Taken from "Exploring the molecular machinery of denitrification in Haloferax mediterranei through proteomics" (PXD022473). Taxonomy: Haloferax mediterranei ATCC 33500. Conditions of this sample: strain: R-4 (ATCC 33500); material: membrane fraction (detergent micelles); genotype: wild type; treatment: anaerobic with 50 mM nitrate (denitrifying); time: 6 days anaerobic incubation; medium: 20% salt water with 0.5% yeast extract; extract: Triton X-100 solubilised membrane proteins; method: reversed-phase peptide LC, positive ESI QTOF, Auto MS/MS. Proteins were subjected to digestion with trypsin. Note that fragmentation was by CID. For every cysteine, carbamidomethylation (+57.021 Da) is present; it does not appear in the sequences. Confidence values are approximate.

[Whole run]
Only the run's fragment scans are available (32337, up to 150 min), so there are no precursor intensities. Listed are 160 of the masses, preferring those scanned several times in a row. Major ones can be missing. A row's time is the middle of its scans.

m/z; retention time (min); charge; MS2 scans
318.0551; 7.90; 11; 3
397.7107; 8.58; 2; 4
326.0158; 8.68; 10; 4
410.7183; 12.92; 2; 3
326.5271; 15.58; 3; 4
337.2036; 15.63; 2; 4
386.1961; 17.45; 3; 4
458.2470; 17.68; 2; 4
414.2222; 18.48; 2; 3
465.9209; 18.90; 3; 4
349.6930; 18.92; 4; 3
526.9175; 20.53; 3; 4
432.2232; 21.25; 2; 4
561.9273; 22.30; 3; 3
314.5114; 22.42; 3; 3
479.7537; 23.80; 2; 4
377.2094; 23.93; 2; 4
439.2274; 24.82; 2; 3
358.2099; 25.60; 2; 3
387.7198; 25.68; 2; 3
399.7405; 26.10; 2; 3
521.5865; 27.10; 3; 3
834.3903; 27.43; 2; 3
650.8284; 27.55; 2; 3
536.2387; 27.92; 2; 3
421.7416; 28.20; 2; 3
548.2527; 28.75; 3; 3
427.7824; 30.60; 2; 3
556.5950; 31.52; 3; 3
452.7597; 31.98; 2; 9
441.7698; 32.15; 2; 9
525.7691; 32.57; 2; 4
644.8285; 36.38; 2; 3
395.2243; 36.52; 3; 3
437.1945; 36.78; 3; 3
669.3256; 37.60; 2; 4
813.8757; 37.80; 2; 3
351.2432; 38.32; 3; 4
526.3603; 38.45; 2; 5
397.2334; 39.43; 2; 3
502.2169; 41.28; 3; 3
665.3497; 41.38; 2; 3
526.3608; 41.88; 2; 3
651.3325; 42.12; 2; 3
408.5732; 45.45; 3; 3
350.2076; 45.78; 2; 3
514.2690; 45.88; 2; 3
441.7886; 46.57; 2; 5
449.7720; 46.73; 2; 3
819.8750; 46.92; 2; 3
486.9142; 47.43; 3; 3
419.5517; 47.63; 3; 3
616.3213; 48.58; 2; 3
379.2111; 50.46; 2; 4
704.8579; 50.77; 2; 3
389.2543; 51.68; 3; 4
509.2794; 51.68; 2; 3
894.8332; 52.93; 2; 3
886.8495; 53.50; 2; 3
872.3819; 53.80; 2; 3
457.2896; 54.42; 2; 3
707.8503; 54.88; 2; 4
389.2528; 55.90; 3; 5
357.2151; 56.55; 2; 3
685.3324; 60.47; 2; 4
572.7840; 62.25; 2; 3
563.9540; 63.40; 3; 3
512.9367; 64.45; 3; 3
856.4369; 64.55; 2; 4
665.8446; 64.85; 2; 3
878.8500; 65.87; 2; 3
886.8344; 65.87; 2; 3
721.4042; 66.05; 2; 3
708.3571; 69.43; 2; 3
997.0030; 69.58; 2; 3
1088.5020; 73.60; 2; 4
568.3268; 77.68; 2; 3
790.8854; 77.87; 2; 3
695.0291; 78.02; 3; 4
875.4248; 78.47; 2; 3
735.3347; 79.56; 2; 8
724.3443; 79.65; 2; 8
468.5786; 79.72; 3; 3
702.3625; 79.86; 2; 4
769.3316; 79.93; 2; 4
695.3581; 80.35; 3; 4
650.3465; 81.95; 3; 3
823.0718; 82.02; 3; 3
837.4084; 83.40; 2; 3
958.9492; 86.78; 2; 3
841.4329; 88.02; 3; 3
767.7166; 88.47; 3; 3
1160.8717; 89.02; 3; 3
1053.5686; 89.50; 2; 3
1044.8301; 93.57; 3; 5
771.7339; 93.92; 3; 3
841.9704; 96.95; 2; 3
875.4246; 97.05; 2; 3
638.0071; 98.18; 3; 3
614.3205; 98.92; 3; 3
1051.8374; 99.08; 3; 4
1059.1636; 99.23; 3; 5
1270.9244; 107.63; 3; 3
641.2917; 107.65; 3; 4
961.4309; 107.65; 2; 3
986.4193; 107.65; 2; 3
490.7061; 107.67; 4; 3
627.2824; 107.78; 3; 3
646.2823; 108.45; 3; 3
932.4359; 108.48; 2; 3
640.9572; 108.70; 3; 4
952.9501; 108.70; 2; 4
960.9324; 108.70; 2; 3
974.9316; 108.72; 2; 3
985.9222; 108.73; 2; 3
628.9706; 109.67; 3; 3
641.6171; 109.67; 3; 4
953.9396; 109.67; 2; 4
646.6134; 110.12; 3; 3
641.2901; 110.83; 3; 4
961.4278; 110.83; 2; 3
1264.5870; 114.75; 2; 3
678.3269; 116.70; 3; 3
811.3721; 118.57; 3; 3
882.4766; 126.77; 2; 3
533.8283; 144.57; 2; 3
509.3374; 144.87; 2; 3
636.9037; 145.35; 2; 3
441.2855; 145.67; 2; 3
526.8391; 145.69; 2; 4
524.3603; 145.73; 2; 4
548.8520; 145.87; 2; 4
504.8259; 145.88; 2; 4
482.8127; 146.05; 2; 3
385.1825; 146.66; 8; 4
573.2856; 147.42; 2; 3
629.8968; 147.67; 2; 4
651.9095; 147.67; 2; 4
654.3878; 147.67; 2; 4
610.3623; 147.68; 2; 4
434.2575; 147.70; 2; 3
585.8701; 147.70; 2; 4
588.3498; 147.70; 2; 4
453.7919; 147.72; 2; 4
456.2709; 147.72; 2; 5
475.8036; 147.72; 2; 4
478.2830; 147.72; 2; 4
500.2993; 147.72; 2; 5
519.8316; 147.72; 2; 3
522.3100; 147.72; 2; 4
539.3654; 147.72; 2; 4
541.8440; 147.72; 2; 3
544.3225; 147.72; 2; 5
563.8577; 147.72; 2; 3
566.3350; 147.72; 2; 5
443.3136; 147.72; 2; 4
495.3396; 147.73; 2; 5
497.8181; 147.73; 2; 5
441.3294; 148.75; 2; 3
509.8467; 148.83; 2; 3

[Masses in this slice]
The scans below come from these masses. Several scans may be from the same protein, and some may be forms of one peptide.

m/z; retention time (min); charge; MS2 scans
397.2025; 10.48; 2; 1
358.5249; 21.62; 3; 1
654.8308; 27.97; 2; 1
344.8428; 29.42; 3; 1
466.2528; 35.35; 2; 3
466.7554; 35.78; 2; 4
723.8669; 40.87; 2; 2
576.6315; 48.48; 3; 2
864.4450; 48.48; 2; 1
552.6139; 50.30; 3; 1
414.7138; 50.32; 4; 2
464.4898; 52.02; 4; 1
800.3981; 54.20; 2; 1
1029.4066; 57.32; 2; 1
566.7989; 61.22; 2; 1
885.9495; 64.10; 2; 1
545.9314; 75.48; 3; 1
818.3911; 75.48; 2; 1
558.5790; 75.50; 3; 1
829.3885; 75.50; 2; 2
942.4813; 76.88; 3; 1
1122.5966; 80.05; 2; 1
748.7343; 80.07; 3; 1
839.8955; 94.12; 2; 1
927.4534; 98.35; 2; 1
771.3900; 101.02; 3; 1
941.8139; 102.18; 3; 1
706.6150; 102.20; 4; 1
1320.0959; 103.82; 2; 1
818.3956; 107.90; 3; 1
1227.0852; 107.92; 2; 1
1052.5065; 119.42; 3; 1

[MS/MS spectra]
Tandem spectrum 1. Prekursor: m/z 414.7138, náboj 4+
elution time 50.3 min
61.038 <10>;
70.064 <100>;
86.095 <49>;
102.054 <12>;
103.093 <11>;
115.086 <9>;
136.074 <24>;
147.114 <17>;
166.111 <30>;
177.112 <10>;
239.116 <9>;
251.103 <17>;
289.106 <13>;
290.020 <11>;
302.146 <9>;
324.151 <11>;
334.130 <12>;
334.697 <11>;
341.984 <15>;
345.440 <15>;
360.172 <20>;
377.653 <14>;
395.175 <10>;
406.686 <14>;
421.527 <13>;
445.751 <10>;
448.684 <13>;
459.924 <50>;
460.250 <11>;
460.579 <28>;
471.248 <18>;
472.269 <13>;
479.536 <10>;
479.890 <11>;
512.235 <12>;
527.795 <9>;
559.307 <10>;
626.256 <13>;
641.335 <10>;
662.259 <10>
Rank 1: DYPPELSALKEHEK (confidence 90%)
Assigned peaks:
* 70.064 = imm. P
* 86.095 = imm. L/I
* 102.054 = imm. E
* 136.074 = imm. Y
* 147.114 = y1
* 251.103 = a2
* 459.924 = y12³⁺
* 471.248 = y8²⁺
* 527.795 = y9²⁺

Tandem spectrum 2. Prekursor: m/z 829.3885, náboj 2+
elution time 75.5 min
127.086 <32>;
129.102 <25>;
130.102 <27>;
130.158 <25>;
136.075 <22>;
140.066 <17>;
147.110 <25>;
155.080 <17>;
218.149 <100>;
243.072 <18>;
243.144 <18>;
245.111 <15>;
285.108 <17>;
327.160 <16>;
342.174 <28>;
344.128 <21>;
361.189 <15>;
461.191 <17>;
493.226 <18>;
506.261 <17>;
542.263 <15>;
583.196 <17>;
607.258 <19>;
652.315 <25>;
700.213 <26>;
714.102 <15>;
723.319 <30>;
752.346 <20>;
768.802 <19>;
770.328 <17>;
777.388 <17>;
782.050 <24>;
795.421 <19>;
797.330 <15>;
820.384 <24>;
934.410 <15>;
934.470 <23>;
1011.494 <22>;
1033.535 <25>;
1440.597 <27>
Rank 1: no peptide assigned

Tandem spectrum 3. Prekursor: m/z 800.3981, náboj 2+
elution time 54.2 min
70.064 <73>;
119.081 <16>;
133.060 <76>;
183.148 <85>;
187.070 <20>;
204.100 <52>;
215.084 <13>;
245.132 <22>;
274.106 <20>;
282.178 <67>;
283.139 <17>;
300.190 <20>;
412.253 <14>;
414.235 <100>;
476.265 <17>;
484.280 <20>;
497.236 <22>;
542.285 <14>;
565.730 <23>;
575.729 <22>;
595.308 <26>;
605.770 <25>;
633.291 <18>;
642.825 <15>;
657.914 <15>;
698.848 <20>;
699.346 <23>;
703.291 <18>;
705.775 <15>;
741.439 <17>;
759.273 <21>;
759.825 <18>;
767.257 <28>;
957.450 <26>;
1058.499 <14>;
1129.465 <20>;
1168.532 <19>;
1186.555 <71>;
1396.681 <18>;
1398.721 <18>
Rank 1: ALGEIGSEEATQPIAN (confidence 90%)
Assigned peaks:
* 70.064 = imm. P
* 133.060 = y1
* 187.070 = y2-NH3
* 204.100 = y2
* 282.178 = int PIA
* 414.235 = y4
* 484.280 = b5
* 957.450 = b10
* 1058.499 = b11
* 1168.532 = b12-H2O
* 1186.555 = b12
* 1396.681 = b14

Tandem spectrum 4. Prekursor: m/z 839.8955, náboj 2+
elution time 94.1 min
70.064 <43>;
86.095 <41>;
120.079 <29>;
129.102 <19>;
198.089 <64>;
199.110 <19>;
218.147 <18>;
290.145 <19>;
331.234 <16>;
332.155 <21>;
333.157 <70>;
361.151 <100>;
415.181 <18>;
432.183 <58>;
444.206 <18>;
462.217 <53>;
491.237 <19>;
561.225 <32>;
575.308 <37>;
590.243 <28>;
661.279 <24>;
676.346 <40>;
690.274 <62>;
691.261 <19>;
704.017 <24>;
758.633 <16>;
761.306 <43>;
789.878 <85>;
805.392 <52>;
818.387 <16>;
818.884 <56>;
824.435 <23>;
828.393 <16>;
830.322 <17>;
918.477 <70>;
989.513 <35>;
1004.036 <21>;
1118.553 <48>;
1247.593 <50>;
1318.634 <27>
Rank 1: (carb)-GPYAEEAIETLEDAK (confidence 90%)
Assigned peaks:
* 70.064 = imm. P
* 86.095 = imm. L/I
* 129.102 = y1-H2O
* 198.089 = b2
* 218.147 = y2
* 333.157 = a3
* 361.151 = b3
* 432.183 = b4
* 444.206 = y4-H2O
* 462.217 = y4
* 561.225 = b5
* 575.308 = y5
* 590.243 = int PYAEE
* 661.279 = int PYAEEA
* 676.346 = y6
* 690.274 = b6
* 761.306 = b7
* 789.878 = y14²⁺
* 805.392 = y7
* 918.477 = y8
* 989.513 = y9
* 1118.553 = y10
* 1247.593 = y11
* 1318.634 = y12

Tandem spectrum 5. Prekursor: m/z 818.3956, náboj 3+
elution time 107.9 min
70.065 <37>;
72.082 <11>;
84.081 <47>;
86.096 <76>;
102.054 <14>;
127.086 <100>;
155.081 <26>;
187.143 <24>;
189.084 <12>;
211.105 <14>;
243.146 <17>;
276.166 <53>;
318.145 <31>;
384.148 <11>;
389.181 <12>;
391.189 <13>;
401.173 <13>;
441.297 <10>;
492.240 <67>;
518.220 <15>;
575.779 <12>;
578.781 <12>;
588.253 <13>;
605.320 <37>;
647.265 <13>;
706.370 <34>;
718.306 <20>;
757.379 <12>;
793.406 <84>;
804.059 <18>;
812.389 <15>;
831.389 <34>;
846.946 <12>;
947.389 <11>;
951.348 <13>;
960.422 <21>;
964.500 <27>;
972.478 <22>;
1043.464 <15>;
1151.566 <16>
Rank 1: GPYAEEAIETLEDAK(carb)STITDTR (confidence 90%)
Assigned peaks:
* 70.065 = imm. P
* 86.096 = imm. L/I
* 102.054 = imm. E
* 127.086 = a2
* 155.081 = b2
* 189.084 = int ST
* 243.146 = int AK(carb)
* 276.166 = y2
* 318.145 = b3
* 389.181 = b4
* 391.189 = y3
* 492.240 = y4
* 518.220 = b5
* 575.779 = y10²⁺
* 605.320 = y5
* 647.265 = b6
* 706.370 = y6
* 718.306 = b7
* 793.406 = y7
* 812.389 = precursor-H2O³⁺
* 831.389 = b8
* 960.422 = b9
* 964.500 = y8
* 972.478 = b18-H2O²⁺
* 1043.464 = b10-H2O

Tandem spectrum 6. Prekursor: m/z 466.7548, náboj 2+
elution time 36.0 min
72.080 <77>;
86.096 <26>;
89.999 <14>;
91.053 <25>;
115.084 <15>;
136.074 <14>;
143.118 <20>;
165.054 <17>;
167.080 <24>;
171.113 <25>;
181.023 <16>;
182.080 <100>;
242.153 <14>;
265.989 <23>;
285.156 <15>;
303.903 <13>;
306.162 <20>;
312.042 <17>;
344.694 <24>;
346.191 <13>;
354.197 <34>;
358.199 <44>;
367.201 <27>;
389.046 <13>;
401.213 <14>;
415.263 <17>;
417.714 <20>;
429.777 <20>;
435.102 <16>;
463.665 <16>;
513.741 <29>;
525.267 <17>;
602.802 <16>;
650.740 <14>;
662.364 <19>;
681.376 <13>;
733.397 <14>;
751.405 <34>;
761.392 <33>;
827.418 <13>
Rank 1: unassigned

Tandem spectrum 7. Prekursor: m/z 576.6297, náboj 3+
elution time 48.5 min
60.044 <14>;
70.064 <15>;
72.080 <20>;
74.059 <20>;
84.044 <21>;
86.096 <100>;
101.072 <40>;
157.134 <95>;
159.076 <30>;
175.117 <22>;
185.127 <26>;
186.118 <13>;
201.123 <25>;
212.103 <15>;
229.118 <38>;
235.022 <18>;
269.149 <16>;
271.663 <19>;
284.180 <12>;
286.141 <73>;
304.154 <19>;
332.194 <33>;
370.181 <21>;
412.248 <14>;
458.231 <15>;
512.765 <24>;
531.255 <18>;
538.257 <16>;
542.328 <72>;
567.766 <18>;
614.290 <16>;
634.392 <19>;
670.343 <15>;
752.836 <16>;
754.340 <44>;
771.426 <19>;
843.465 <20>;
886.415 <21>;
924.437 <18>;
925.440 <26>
Rank 1: ALGEIGSEEATQPIANK (confidence 90%)
Assigned peaks:
* 60.044 = imm. S
* 70.064 = imm. P
* 74.059 = y1²⁺
* 84.044 = imm. E-H2O
* 86.096 = imm. L/I
* 101.072 = imm. Q
* 157.134 = a2
* 185.127 = b2
* 271.663 = y5²⁺
* 332.194 = y3
* 542.328 = y5
* 614.290 = y12-NH3²⁺
* 670.343 = y13-H2O²⁺
* 771.426 = y7
* 886.415 = b9

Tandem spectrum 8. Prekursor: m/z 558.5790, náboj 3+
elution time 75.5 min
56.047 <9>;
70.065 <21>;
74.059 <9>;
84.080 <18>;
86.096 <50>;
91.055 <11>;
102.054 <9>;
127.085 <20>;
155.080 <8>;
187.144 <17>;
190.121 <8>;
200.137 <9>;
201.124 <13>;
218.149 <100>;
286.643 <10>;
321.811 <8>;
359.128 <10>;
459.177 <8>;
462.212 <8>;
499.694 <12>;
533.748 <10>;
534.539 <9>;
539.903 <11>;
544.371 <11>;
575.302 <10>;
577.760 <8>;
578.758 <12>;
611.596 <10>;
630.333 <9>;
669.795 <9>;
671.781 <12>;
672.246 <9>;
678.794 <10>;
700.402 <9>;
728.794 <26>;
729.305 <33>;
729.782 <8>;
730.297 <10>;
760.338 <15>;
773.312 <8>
Against scan 4, the neutral mass is about 5.06 Da lighter. Recurring here: that scan's y2, y4 and y5.
Rank 1: GPYAEEAIETLEDAK plus a calcium ion in place of two protons (+37.947 Da), site not determined (confidence 90%)
Assigned peaks:
* 70.065 = imm. P
* 74.059 = y1²⁺
* 84.080 = imm. K-NH3
* 86.096 = imm. L/I
* 102.054 = imm. E
* 127.085 = a2
* 155.080 = b2
* 200.137 = y2-H2O
* 201.124 = y2-NH3
* 218.149 = y2
* 462.212 = y4
* 575.302 = y5
* 578.758 = y10²⁺
* 669.795 = y12-H2O²⁺
* 678.794 = y12²⁺
* 760.338 = y13²⁺

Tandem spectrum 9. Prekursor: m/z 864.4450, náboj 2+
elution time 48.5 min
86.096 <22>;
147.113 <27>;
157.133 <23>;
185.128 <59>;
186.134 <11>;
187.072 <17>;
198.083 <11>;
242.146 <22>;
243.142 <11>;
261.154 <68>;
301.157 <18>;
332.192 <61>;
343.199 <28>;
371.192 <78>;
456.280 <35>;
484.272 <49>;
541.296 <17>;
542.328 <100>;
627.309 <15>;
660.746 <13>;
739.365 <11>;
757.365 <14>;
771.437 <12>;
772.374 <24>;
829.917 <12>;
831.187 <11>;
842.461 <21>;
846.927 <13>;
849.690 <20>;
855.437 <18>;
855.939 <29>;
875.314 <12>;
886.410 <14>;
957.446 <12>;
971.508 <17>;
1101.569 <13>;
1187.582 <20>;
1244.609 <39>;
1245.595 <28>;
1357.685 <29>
The same neutral mass as scan 7, at another charge and at about the same time. The peaks in common include that scan's b2, b9, y3, y5 and y7.
Rank 1: ALGEIGSEEATQPIANK (confidence 99%)
Assigned peaks:
* 86.096 = imm. L/I
* 147.113 = y1
* 157.133 = a2
* 185.128 = b2
* 187.072 = int GE
* 242.146 = b3
* 243.142 = y2-H2O
* 261.154 = y2
* 332.192 = y3
* 371.192 = b4
* 456.280 = a5
* 484.272 = b5
* 541.296 = b6
* 542.328 = y5
* 739.365 = b8-H2O
* 757.365 = b8
* 771.437 = y7
* 772.374 = y15²⁺
* 842.461 = y8
* 855.437 = precursor-H2O²⁺
* 855.939 = precursor-NH3²⁺
* 886.410 = b9
* 957.446 = b10
* 971.508 = y9
* 1187.582 = y11
* 1244.609 = y12
* 1357.685 = y13

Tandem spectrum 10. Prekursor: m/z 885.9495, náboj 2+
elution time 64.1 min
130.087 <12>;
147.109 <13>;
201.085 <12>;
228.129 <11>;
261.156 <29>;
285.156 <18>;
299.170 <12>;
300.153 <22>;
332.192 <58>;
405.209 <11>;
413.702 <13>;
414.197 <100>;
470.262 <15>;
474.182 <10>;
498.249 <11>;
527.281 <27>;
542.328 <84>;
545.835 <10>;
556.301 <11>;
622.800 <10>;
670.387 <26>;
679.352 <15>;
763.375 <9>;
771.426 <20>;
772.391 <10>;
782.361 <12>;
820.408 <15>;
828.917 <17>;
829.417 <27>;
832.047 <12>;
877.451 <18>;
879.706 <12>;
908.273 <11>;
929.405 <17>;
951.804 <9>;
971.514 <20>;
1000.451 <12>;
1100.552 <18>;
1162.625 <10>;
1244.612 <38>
Against scan 9, the neutral mass is about 43.01 Da heavier. Recurring here: that scan's y2, y3, y5, y7, y9, y12 and y15²⁺. Moved by the same mass: scan 9's b3 to 285.156, b4 to 414.197, b5 to 527.281, b9 to 929.405, b10 to 1000.451.
Rank 1: (carb)-ALGEIGSEEATQPIANK (confidence 85%)
Assigned peaks:
* 130.087 = y1-NH3
* 201.085 = int EA
* 261.156 = y2
* 285.156 = b3
* 299.170 = int IAN
* 300.153 = int LGE
* 332.192 = y3
* 414.197 = b4
* 527.281 = b5
* 542.328 = y5
* 622.800 = y12²⁺
* 670.387 = y6
* 679.352 = y13²⁺
* 763.375 = y15-H2O²⁺
* 771.426 = y7
* 772.391 = y15²⁺
* 782.361 = b8-H2O
* 820.408 = y16-NH3²⁺
* 828.917 = y16²⁺
* 829.417 = y16²⁺ 13C
* 877.451 = precursor-NH3²⁺
* 929.405 = b9
* 971.514 = y9
* 1000.451 = b10
* 1100.552 = y10
* 1244.612 = y12

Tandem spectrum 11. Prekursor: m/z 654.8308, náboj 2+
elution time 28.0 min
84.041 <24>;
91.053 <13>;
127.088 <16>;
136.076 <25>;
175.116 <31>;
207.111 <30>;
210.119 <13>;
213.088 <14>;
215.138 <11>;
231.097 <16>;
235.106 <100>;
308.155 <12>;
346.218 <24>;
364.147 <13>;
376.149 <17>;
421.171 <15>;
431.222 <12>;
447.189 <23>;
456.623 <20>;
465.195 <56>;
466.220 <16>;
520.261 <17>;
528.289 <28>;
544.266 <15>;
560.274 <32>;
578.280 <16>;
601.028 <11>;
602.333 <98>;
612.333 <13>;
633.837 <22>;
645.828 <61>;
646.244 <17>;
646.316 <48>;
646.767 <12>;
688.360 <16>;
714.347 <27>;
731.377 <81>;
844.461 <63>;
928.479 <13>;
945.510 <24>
Rank 1: AYETIEGQAK(carb)R (confidence 90%)
Assigned peaks:
* 136.076 = imm. Y
* 175.116 = y1
* 207.111 = a2
* 213.088 = int ET-H2O
* 215.138 = int TI
* 231.097 = int ET
* 235.106 = b2
* 346.218 = y2
* 364.147 = b3
* 447.189 = b4-H2O
* 465.195 = b4
* 528.289 = y4-NH3
* 560.274 = b5-H2O
* 578.280 = b5
* 602.333 = y5
* 645.828 = precursor-H2O²⁺
* 646.316 = precursor-NH3²⁺
* 714.347 = y6-NH3
* 731.377 = y6
* 844.461 = y7
* 928.479 = y8-NH3
* 945.510 = y8

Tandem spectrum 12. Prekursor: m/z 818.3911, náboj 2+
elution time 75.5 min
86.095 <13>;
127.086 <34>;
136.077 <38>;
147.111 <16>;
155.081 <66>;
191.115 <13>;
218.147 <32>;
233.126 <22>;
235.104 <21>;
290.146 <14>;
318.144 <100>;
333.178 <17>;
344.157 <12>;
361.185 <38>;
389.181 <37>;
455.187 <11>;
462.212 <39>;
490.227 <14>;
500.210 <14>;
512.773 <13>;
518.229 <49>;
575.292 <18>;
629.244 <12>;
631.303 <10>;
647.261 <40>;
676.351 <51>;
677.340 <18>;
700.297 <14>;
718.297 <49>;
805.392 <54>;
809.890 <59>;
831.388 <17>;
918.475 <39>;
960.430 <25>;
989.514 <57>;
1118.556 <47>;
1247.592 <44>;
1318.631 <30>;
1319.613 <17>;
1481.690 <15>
Against scan 8, this peptide measures about 37.95 Da lighter. Recurring here: scan 8's b2, y2, y4 and y5.
Rank 1: GPYAEEAIETLEDAK (confidence 99%)
Assigned peaks:
* 86.095 = imm. L/I
* 127.086 = a2
* 136.077 = imm. Y
* 147.111 = y1
* 155.081 = b2
* 218.147 = y2
* 290.146 = a3
* 318.144 = b3
* 333.178 = y3
* 361.185 = a4
* 389.181 = b4
* 462.212 = y4
* 490.227 = a5
* 500.210 = b5-H2O
* 518.229 = b5
* 575.292 = y5
* 629.244 = b6-H2O
* 647.261 = b6
* 676.351 = y6
* 700.297 = b7-H2O
* 718.297 = b7
* 805.392 = y7
* 809.890 = precursor-NH3²⁺
* 831.388 = b8
* 918.475 = y8
* 960.430 = b9
* 989.514 = y9
* 1118.556 = y10
* 1247.592 = y11
* 1318.631 = y12
* 1481.690 = y13

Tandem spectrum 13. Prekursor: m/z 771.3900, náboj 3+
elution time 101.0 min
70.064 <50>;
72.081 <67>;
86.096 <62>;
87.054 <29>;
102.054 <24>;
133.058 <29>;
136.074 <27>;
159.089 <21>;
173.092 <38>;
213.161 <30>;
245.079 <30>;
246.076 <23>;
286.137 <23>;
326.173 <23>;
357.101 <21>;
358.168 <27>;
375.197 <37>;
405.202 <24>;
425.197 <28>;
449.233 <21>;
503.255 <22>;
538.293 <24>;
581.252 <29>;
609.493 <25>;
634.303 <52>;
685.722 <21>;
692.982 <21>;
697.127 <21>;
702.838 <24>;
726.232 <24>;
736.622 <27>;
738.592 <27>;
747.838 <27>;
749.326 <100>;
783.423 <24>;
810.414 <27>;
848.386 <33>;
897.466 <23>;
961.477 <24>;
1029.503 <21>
Rank 1: LVDNLGVDAPLDELVDMQAER (confidence 90%)
Assigned peaks:
* 70.064 = imm. P
* 72.081 = imm. V
* 86.096 = imm. L/I
* 102.054 = imm. E
* 213.161 = b2
* 245.079 = int DE
* 286.137 = int VDA
* 326.173 = int PLD
* 358.168 = y3-NH3
* 375.197 = y3
* 425.197 = b4-NH3
* 503.255 = y4
* 538.293 = b5-NH3
* 634.303 = y5
* 749.326 = y6
* 848.386 = y7
* 897.466 = b9
* 961.477 = y8

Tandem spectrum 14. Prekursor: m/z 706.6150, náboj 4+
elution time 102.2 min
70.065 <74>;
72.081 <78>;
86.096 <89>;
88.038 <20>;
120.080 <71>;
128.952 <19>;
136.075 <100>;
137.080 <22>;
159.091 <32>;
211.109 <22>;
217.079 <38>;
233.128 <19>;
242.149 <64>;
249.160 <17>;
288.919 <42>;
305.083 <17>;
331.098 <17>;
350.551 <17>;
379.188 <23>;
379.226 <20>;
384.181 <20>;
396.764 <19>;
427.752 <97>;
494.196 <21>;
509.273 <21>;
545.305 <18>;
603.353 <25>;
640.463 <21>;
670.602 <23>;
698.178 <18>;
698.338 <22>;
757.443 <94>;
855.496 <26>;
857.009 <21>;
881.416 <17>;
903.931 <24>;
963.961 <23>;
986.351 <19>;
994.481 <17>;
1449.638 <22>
Rank 1: no confident match

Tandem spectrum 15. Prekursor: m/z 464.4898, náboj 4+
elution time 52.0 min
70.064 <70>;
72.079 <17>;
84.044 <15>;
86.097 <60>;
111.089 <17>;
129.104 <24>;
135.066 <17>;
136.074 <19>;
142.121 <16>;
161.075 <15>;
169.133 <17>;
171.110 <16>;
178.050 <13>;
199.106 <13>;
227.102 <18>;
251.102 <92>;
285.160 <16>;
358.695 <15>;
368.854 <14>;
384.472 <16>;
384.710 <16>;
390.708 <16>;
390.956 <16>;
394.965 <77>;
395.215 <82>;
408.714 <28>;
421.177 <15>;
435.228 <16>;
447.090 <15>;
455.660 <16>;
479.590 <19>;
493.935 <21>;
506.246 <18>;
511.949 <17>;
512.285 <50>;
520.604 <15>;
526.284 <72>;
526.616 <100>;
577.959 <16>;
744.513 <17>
Rank 1: not identified

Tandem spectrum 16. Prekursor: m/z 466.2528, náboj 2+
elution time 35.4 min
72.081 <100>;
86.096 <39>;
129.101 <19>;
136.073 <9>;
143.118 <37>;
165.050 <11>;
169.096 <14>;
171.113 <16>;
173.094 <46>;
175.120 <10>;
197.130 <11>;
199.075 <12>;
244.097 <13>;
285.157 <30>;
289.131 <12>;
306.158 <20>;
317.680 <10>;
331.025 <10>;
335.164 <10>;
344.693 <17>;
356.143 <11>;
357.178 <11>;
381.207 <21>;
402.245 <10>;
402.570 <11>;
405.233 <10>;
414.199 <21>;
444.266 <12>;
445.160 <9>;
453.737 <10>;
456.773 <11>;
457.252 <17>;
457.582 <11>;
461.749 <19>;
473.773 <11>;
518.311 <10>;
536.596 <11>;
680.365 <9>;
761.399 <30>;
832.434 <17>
Rank 1: VANELVMR (confidence 90%)
Assigned peaks:
* 72.081 = imm. V
* 86.096 = imm. L/I
* 143.118 = a2
* 171.113 = b2
* 175.120 = y1
* 285.157 = b3
* 289.131 = y2-NH3
* 306.158 = y2
* 357.178 = int NEL
* 381.207 = y6²⁺
* 405.233 = y3
* 414.199 = b4
* 457.252 = precursor-H2O²⁺
* 518.311 = y4
* 761.399 = y6
* 832.434 = y7

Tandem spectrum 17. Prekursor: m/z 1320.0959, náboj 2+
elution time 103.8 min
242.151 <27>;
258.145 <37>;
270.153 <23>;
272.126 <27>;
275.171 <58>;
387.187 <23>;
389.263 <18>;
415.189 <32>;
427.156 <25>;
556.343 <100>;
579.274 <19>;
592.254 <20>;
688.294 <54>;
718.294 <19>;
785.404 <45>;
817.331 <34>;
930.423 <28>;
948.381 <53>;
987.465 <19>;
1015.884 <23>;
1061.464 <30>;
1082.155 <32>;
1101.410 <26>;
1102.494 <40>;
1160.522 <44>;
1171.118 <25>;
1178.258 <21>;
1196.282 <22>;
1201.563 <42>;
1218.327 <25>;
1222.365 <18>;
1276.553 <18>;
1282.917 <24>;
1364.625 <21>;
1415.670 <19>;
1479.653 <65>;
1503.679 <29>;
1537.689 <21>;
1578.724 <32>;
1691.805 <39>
Rank 1: MAAEEGVEMLVDYVDSDNDPALQK (confidence 99%)
Assigned peaks:
* 258.145 = y2-NH3
* 275.171 = y2
* 556.343 = y5
* 688.294 = b7
* 785.404 = y7
* 817.331 = b8
* 948.381 = b9
* 987.465 = y9
* 1061.464 = b10
* 1102.494 = y10
* 1160.522 = b11
* 1201.563 = y11
* 1364.625 = y12
* 1479.653 = y13
* 1537.689 = b14
* 1578.724 = y14
* 1691.805 = y15

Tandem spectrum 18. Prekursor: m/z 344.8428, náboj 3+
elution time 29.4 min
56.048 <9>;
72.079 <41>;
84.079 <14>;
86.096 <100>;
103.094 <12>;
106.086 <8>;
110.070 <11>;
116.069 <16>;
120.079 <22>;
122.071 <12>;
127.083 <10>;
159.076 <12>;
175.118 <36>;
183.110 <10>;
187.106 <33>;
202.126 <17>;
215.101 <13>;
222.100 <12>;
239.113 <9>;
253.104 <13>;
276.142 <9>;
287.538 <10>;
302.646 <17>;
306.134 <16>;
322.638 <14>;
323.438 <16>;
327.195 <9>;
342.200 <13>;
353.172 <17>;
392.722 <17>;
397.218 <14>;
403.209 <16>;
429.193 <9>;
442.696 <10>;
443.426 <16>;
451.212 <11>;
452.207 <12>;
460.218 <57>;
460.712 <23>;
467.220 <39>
Rank 1: LDVTHYER (confidence 99%)
Assigned peaks:
* 72.079 = imm. V
* 86.096 = imm. L/I
* 110.070 = imm. H
* 175.118 = y1
* 215.101 = int DV
* 239.113 = int TH
* 302.646 = y4²⁺
* 353.172 = y5²⁺
* 451.212 = y7-H2O²⁺
* 460.218 = y7²⁺
* 467.220 = y3

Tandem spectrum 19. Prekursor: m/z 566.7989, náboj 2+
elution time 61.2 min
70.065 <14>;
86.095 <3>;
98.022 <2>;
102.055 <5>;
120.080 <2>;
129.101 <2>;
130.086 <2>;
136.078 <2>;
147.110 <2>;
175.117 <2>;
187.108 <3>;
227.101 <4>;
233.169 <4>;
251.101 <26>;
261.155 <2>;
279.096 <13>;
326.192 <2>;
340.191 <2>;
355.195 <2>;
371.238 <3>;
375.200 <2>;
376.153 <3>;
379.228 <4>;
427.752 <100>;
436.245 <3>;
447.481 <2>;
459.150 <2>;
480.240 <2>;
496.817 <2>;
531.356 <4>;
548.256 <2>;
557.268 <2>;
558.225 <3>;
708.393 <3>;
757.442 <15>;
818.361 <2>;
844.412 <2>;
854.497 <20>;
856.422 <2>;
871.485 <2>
Rank 1: DYPPELSALK (confidence 90%)
Assigned peaks:
* 70.065 = imm. P
* 86.095 = imm. L/I
* 102.055 = imm. E
* 129.101 = y1-H2O
* 130.086 = y1-NH3
* 136.078 = imm. Y
* 147.110 = y1
* 227.101 = int PE
* 251.101 = a2
* 279.096 = b2
* 376.153 = b3
* 379.228 = y7²⁺
* 427.752 = y8²⁺
* 531.356 = y5
* 757.442 = y7
* 854.497 = y8

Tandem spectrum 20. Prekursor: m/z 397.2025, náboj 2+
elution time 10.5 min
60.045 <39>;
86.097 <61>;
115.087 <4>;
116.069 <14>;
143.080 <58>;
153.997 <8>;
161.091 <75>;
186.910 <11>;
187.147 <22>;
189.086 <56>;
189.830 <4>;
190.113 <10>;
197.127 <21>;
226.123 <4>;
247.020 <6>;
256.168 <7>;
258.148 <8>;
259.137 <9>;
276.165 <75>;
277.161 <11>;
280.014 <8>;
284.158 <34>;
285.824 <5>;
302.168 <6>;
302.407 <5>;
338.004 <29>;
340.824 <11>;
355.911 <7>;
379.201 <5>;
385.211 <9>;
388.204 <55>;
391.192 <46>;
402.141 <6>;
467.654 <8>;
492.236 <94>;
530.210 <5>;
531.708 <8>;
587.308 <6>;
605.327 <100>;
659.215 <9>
Against scan 5, this peptide measures about 1659.77 Da lighter. Recurring here: that scan's y2, y3, y4 and y5.
Rank 1: STITDTR (confidence 90%)
Assigned peaks:
* 60.045 = a1
* 86.097 = imm. L/I
* 161.091 = a2
* 189.086 = b2
* 259.137 = y2-NH3
* 276.165 = y2
* 284.158 = b3-H2O
* 302.168 = b3
* 385.211 = b4-H2O
* 388.204 = precursor-H2O²⁺
* 391.192 = y3
* 492.236 = y4
* 587.308 = y5-H2O
* 605.327 = y5

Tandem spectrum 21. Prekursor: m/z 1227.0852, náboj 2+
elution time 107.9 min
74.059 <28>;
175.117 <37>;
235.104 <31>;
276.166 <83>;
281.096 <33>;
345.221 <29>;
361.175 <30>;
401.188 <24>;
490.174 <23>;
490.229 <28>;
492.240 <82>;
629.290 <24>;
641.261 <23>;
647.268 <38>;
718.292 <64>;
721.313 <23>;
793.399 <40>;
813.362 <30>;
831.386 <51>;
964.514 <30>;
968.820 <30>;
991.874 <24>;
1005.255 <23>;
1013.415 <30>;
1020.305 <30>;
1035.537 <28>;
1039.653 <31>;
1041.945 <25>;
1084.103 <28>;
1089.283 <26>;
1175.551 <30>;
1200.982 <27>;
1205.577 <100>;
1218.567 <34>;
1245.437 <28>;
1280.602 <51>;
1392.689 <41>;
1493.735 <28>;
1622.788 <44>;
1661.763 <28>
Same neutral mass as scan 5, in a different charge state and at about the same time. Shared peaks include scan 5's b6, b7, b8, y2, y4, y7 and y8.
Rank 1: GPYAEEAIETLEDAK(carb)STITDTR (confidence 90%)
Assigned peaks:
* 74.059 = imm. T
* 175.117 = y1
* 235.104 = int YA
* 276.166 = y2
* 492.240 = y4
* 647.268 = b6
* 718.292 = b7
* 793.399 = y7
* 813.362 = b8-H2O
* 831.386 = b8
* 964.514 = y8
* 1035.537 = y9
* 1218.567 = precursor-NH3²⁺
* 1392.689 = y12
* 1493.735 = y13
* 1622.788 = y14

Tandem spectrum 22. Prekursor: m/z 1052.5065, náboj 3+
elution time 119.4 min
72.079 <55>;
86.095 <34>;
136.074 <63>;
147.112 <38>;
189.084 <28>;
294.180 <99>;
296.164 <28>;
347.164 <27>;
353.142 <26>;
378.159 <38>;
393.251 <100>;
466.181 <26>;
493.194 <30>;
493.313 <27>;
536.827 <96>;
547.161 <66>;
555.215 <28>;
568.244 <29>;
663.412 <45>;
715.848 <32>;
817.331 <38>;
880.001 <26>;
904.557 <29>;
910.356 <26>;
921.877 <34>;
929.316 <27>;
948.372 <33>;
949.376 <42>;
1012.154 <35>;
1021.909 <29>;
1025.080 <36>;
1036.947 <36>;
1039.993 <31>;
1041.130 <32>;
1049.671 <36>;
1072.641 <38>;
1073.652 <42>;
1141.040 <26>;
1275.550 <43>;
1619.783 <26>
Rank 1: MAAEEGVEMLVDYVDSDNDPALQK(carb)VVFK (confidence 40%)
Assigned peaks:
* 72.079 = imm. V
* 86.095 = imm. L/I
* 136.074 = imm. Y
* 147.112 = y1
* 294.180 = y2
* 393.251 = y3
* 536.827 = y9²⁺
* 663.412 = y5
* 817.331 = b8
* 904.557 = y7
* 948.372 = b9
* 1072.641 = y9
* 1073.652 = y9 13C
* 1275.550 = b12

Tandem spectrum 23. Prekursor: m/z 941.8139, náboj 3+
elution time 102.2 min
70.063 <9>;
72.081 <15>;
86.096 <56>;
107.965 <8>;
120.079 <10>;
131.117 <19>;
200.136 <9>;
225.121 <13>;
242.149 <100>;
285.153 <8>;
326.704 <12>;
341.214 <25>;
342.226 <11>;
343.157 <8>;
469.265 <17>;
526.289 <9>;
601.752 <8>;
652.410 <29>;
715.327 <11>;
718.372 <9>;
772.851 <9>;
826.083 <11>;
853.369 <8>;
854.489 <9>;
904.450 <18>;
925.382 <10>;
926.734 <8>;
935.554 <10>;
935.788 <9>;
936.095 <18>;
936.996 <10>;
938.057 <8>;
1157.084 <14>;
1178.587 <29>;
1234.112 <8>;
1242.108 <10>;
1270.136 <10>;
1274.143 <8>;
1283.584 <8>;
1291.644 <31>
Rank 1: unassigned

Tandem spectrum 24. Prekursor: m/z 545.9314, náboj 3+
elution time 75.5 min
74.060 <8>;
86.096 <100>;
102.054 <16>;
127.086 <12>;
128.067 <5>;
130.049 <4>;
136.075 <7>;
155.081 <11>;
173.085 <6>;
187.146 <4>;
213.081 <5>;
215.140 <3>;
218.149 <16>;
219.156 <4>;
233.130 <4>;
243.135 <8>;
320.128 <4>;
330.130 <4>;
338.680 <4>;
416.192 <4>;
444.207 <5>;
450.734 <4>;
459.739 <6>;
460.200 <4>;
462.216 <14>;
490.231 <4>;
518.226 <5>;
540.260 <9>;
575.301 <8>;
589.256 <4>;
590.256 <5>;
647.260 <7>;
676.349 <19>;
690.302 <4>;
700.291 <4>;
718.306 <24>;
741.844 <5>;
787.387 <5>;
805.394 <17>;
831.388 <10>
Same neutral mass as scan 12, in a different charge state and at about the same time. Recurring here: that scan's b6, b7, b8, y2, y4, y5, y6 and y7.
Rank 1: GPYAEEAIETLEDAK (confidence 99%)
Assigned peaks:
* 74.060 = y1²⁺
* 86.096 = imm. L/I
* 102.054 = imm. E
* 127.086 = a2
* 136.075 = imm. Y
* 155.081 = b2
* 215.140 = int TL
* 218.149 = y2
* 243.135 = int IE
* 330.130 = int AEE
* 338.680 = y6²⁺
* 444.207 = y4-H2O
* 450.734 = y8-H2O²⁺
* 459.739 = y8²⁺
* 462.216 = y4
* 490.231 = a5
* 518.226 = b5
* 540.260 = precursor-NH3³⁺
* 575.301 = y5
* 647.260 = b6
* 676.349 = y6
* 690.302 = a7
* 700.291 = b7-H2O
* 718.306 = b7
* 787.387 = y7-H2O
* 805.394 = y7
* 831.388 = b8

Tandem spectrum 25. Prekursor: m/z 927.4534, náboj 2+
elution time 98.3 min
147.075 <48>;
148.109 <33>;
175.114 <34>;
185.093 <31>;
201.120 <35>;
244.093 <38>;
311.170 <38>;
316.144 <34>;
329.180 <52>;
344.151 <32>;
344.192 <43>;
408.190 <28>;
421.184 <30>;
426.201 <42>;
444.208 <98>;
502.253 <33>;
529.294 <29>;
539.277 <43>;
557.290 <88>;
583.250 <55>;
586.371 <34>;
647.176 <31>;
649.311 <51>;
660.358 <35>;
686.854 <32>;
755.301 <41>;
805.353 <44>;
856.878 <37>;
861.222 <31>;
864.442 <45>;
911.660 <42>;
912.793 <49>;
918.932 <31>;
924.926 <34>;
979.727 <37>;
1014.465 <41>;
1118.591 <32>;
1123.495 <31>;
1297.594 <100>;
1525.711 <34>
Rank 1: GATVDIPDDFYSLVADR (confidence 80%)
Assigned peaks:
* 311.170 = b4-H2O
* 329.180 = b4
* 344.151 = y3-NH3
* 426.201 = b5-H2O
* 444.208 = b5
* 529.294 = a6
* 539.277 = b6-H2O
* 557.290 = b6
* 649.311 = y11²⁺
* 660.358 = y6
* 918.932 = precursor-NH3²⁺
* 1297.594 = y11
* 1525.711 = y13

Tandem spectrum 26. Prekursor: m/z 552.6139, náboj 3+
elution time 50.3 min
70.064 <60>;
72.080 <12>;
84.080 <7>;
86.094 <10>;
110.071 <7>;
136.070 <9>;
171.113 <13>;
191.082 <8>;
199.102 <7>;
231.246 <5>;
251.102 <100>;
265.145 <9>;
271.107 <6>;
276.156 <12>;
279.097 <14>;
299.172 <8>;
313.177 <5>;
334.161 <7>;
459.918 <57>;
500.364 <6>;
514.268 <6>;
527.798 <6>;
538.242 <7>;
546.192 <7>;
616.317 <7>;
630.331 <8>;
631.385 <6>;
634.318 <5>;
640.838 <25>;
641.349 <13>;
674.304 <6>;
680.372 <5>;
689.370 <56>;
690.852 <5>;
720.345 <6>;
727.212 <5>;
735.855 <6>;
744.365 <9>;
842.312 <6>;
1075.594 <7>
Relative to scan 19, the neutral mass is about 523.24 Da heavier. Shared peaks include scan 19's b2. Shifted by that mass, divided by the ion's charge: scan 19's y7²⁺ to 640.838 (y11²⁺ here), y8²⁺ to 689.370 (y12²⁺ here).
Rank 1: DYPPELSALKEHEK (confidence 90%)
Assigned peaks:
* 70.064 = imm. P
* 84.080 = imm. K-NH3
* 86.094 = imm. L/I
* 110.071 = imm. H
* 251.102 = a2
* 276.156 = y2
* 279.097 = b2
* 459.918 = y12³⁺
* 514.268 = y13³⁺
* 527.798 = y9²⁺
* 640.838 = y11²⁺
* 680.372 = y12-H2O²⁺
* 689.370 = y12²⁺
* 690.852 = b12²⁺

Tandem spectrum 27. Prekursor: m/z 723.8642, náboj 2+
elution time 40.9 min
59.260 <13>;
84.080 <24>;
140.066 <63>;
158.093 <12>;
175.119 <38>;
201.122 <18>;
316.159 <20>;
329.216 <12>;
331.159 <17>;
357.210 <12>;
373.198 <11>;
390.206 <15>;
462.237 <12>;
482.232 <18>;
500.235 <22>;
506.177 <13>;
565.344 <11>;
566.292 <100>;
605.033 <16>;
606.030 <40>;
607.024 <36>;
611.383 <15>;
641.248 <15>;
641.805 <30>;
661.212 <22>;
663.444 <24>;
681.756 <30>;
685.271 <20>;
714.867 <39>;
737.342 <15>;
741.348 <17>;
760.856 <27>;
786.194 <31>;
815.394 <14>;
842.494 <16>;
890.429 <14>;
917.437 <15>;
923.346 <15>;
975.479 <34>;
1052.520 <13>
Rank 1: LSDLRDDLESQR (confidence 90%)
Assigned peaks:
* 158.093 = y1-NH3
* 175.119 = y1
* 201.122 = b2
* 390.206 = y3
* 566.292 = y9²⁺
* 714.867 = precursor-H2O²⁺
* 815.394 = b7

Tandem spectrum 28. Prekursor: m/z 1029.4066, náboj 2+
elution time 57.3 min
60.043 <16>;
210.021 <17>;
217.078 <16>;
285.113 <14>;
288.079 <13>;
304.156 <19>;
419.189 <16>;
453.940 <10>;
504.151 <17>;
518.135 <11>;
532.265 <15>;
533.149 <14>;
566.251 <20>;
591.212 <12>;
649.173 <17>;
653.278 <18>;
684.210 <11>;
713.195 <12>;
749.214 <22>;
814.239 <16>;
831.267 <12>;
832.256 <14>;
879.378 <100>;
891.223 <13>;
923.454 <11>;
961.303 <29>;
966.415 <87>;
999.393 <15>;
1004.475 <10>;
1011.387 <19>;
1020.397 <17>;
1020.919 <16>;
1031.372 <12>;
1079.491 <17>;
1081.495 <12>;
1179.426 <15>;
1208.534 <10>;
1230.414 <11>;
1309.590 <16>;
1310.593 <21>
Rank 1: (carb)-SDGDDDTTELSPESFDER (confidence 85%)
Assigned peaks:
* 60.043 = imm. S
* 288.079 = int DGD
* 304.156 = y2
* 419.189 = y3
* 533.149 = b5
* 566.251 = y4
* 653.278 = y5
* 749.214 = b7
* 832.256 = b8-H2O
* 879.378 = y7
* 961.303 = b9-H2O
* 966.415 = y8
* 1020.397 = precursor-H2O²⁺
* 1079.491 = y9
* 1179.426 = b11
* 1208.534 = y10
* 1309.590 = y11
* 1310.593 = y11 13C

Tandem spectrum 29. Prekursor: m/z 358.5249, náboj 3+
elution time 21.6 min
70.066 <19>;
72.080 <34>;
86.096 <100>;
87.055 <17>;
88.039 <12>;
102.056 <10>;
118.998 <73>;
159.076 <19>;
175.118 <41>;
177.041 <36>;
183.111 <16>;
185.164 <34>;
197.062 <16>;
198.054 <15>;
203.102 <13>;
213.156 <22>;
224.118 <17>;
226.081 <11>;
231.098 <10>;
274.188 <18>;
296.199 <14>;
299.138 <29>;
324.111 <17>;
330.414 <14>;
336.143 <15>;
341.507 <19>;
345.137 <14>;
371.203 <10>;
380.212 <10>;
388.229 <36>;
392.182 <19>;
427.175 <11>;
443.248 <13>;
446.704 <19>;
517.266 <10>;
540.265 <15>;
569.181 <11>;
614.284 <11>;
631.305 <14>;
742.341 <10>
Rank 1: LVTENENVR (confidence 99%)
Assigned peaks:
* 72.080 = imm. V
* 86.096 = imm. L/I
* 87.055 = imm. N
* 102.056 = imm. E
* 175.118 = y1
* 185.164 = a2
* 203.102 = int TE-CO
* 213.156 = b2
* 231.098 = int TE
* 274.188 = y2
* 296.199 = b3-H2O
* 345.137 = int TEN
* 371.203 = y3-NH3
* 388.229 = y3
* 443.248 = b4
* 517.266 = y4
* 540.265 = b5-NH3
* 614.284 = y5-NH3
* 631.305 = y5
* 742.341 = y6-H2O

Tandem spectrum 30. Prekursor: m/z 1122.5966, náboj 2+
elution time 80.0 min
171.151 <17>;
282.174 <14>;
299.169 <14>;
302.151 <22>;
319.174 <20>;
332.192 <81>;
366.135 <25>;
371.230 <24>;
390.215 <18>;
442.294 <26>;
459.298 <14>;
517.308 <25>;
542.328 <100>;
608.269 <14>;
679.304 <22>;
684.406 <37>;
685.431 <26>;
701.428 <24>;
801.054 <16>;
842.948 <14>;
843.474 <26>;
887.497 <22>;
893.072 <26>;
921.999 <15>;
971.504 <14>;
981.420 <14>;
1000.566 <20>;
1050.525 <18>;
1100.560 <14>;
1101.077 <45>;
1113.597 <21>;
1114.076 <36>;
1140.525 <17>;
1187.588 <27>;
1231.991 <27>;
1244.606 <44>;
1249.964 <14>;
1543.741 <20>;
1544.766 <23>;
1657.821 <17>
Rank 1: VVFK(carb)ALGEIGSEEATQPIANK (confidence 35%)
Assigned peaks:
* 171.151 = a2
* 299.169 = int IAN
* 319.174 = int FK(carb)
* 332.192 = y3
* 390.215 = int FK(carb)A
* 517.308 = b4
* 542.328 = y5
* 684.406 = b6-NH3
* 701.428 = b6
* 887.497 = b8
* 971.504 = y9
* 1000.566 = b9
* 1100.560 = y10
* 1113.597 = precursor-H2O²⁺
* 1114.076 = precursor-NH3²⁺
* 1187.588 = y11
* 1244.606 = y12
* 1543.741 = y15

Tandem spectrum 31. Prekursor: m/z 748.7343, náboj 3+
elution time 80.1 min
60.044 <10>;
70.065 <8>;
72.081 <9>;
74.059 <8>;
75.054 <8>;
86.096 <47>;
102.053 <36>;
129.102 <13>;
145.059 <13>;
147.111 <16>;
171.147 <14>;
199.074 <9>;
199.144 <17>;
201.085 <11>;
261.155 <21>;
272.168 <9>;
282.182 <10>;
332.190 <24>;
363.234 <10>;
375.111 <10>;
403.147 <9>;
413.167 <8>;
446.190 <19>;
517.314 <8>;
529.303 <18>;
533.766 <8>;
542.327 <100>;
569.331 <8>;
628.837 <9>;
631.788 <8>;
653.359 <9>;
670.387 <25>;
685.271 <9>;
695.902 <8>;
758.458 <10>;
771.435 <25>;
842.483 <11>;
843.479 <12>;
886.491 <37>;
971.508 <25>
Relative to scan 10, this peptide measures about 473.30 Da heavier. The peaks in common include that scan's y2, y3, y5, y6, y7 and y9. Moved by the same mass: that scan's b3 to 758.458 (b7 here).
Rank 1: VVFK(carb)ALGEIGSEEATQPIANK (confidence 90%)
Assigned peaks:
* 60.044 = imm. S
* 70.065 = imm. P
* 72.081 = imm. V
* 74.059 = y1²⁺
* 86.096 = imm. L/I
* 102.053 = imm. E
* 129.102 = y1-H2O
* 145.059 = int GS
* 147.111 = y1
* 171.147 = a2
* 199.144 = b2
* 201.085 = int EA
* 261.155 = y2
* 282.182 = int PIA
* 332.190 = y3
* 403.147 = int GSEE
* 517.314 = b4
* 529.303 = b10²⁺
* 542.327 = y5
* 628.837 = b12-NH3²⁺
* 653.359 = y6-NH3
* 670.387 = y6
* 758.458 = b7
* 771.435 = y7
* 842.483 = y8
* 971.508 = y9

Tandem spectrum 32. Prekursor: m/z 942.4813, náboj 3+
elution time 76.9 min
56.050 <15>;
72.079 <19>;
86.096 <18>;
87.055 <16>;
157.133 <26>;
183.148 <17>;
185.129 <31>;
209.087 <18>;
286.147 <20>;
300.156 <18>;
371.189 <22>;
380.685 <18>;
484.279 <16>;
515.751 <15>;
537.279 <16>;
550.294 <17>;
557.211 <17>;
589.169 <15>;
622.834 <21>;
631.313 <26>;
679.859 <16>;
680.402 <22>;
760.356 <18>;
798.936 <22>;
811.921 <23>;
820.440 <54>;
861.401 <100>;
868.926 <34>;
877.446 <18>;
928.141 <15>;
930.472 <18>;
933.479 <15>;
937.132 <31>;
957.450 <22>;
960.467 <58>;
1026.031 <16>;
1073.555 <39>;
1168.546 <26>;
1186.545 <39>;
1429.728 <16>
Against scan 9, this peptide measures about 1097.55 Da heavier. The peaks in common include that scan's b2, b4, b5 and b10. Shifted by that mass: scan 9's y3 to 1429.728 (y12 here).
Rank 1: ALGEIGSEEATQPIANK(carb)LVTENENVR (confidence 90%)
Assigned peaks:
* 72.079 = imm. V
* 86.096 = imm. L/I
* 87.055 = imm. N
* 157.133 = a2
* 185.129 = b2
* 300.156 = int LGE
* 371.189 = b4
* 380.685 = y6²⁺
* 484.279 = b5
* 537.279 = y9²⁺
* 622.834 = y10²⁺
* 631.313 = y5
* 679.859 = y11²⁺
* 680.402 = int PIANK(carb)L
* 760.356 = y6
* 811.921 = y14-NH3²⁺
* 820.440 = y14²⁺
* 861.401 = y7
* 933.479 = b18²⁺
* 957.450 = b10
* 960.467 = y8
* 1026.031 = y18-H2O²⁺
* 1073.555 = y9
* 1168.546 = b12-H2O
* 1186.545 = b12
* 1429.728 = y12

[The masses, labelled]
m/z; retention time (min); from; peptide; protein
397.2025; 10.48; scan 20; STITDTR; HEAT repeat domain-containing protein (I3R3C6)
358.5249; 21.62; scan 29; LVTENENVR; HEAT repeat domain-containing protein (I3R3C6)
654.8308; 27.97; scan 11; AYETIEGQAK(carb)R; HEAT repeat domain-containing protein (I3R3C6)
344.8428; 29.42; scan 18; LDVTHYER; alaS
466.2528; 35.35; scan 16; VANELVMR; alaS
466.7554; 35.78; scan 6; unlabelled; -
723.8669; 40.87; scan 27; LSDLRDDLESQR; HEAT repeat domain-containing protein (I3R3C6)
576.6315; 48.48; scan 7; ALGEIGSEEATQPIANK; HEAT repeat domain-containing protein (I3R3C6)
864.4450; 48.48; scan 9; ALGEIGSEEATQPIANK; HEAT repeat domain-containing protein (I3R3C6)
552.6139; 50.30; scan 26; DYPPELSALKEHEK; HEAT repeat domain-containing protein (I3R3C6)
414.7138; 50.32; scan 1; DYPPELSALKEHEK; HEAT repeat domain-containing protein (I3R3C6)
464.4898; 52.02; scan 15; unlabelled; -
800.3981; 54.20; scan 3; ALGEIGSEEATQPIAN; HEAT repeat domain-containing protein (I3R3C6)
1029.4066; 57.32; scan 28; (carb)-SDGDDDTTELSPESFDER; HEAT repeat domain-containing protein (I3R3C6)
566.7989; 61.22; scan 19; DYPPELSALK; HEAT repeat domain-containing protein (I3R3C6)
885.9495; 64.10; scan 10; (carb)-ALGEIGSEEATQPIANK; HEAT repeat domain-containing protein (I3R3C6)
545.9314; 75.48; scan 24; GPYAEEAIETLEDAK; HEAT repeat domain-containing protein (I3R3C6)
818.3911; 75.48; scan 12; GPYAEEAIETLEDAK; HEAT repeat domain-containing protein (I3R3C6)
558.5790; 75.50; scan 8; GPYAEEAIETLEDAK, carrying a calcium ion in place of two protons (+37.947 Da) at an undetermined site; HEAT repeat domain-containing protein (I3R3C6)
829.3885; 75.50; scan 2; unlabelled; -
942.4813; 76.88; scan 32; ALGEIGSEEATQPIANK(carb)LVTENENVR; HEAT repeat domain-containing protein (I3R3C6)
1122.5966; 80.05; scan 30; VVFK(carb)ALGEIGSEEATQPIANK (only a guess); HEAT repeat domain-containing protein (I3R3C6), if the peptide is right
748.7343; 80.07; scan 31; VVFK(carb)ALGEIGSEEATQPIANK; HEAT repeat domain-containing protein (I3R3C6)
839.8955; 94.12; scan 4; (carb)-GPYAEEAIETLEDAK; HEAT repeat domain-containing protein (I3R3C6)
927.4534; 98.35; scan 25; GATVDIPDDFYSLVADR (uncertain); alaS, if the peptide is right
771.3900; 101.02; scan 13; LVDNLGVDAPLDELVDMQAER; alaS
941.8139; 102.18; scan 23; unlabelled; -
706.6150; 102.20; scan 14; unlabelled; -
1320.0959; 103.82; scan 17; MAAEEGVEMLVDYVDSDNDPALQK; HEAT repeat domain-containing protein (I3R3C6)
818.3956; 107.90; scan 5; GPYAEEAIETLEDAK(carb)STITDTR; HEAT repeat domain-containing protein (I3R3C6)
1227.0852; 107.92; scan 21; GPYAEEAIETLEDAK(carb)STITDTR; HEAT repeat domain-containing protein (I3R3C6)
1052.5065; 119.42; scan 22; MAAEEGVEMLVDYVDSDNDPALQK(carb)VVFK (only a guess); HEAT repeat domain-containing protein (I3R3C6), if the peptide is right

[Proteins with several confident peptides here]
- Scans 1, 3, 4, 5, 7, 8, 9, 10, 11, 12, 17, 19, 20, 21, 24, 26, 27, 28, 29, 31 and 32: 14 peptides of HEAT repeat domain-containing protein (HFX_1018, I3R3C6). These scans cover residues 2-19, 74-107, 213-226, 261-271 and 283-336 of its 420 residues. Scans 22 and 30 may belong here too.
- Scans 13, 16 and 18: 3 peptides of Alanine--tRNA ligase (alaS, I3R139). These scans cover residues 384-404, 646-653 and 665-672 of its 922 residues. Scan 25 may belong here too.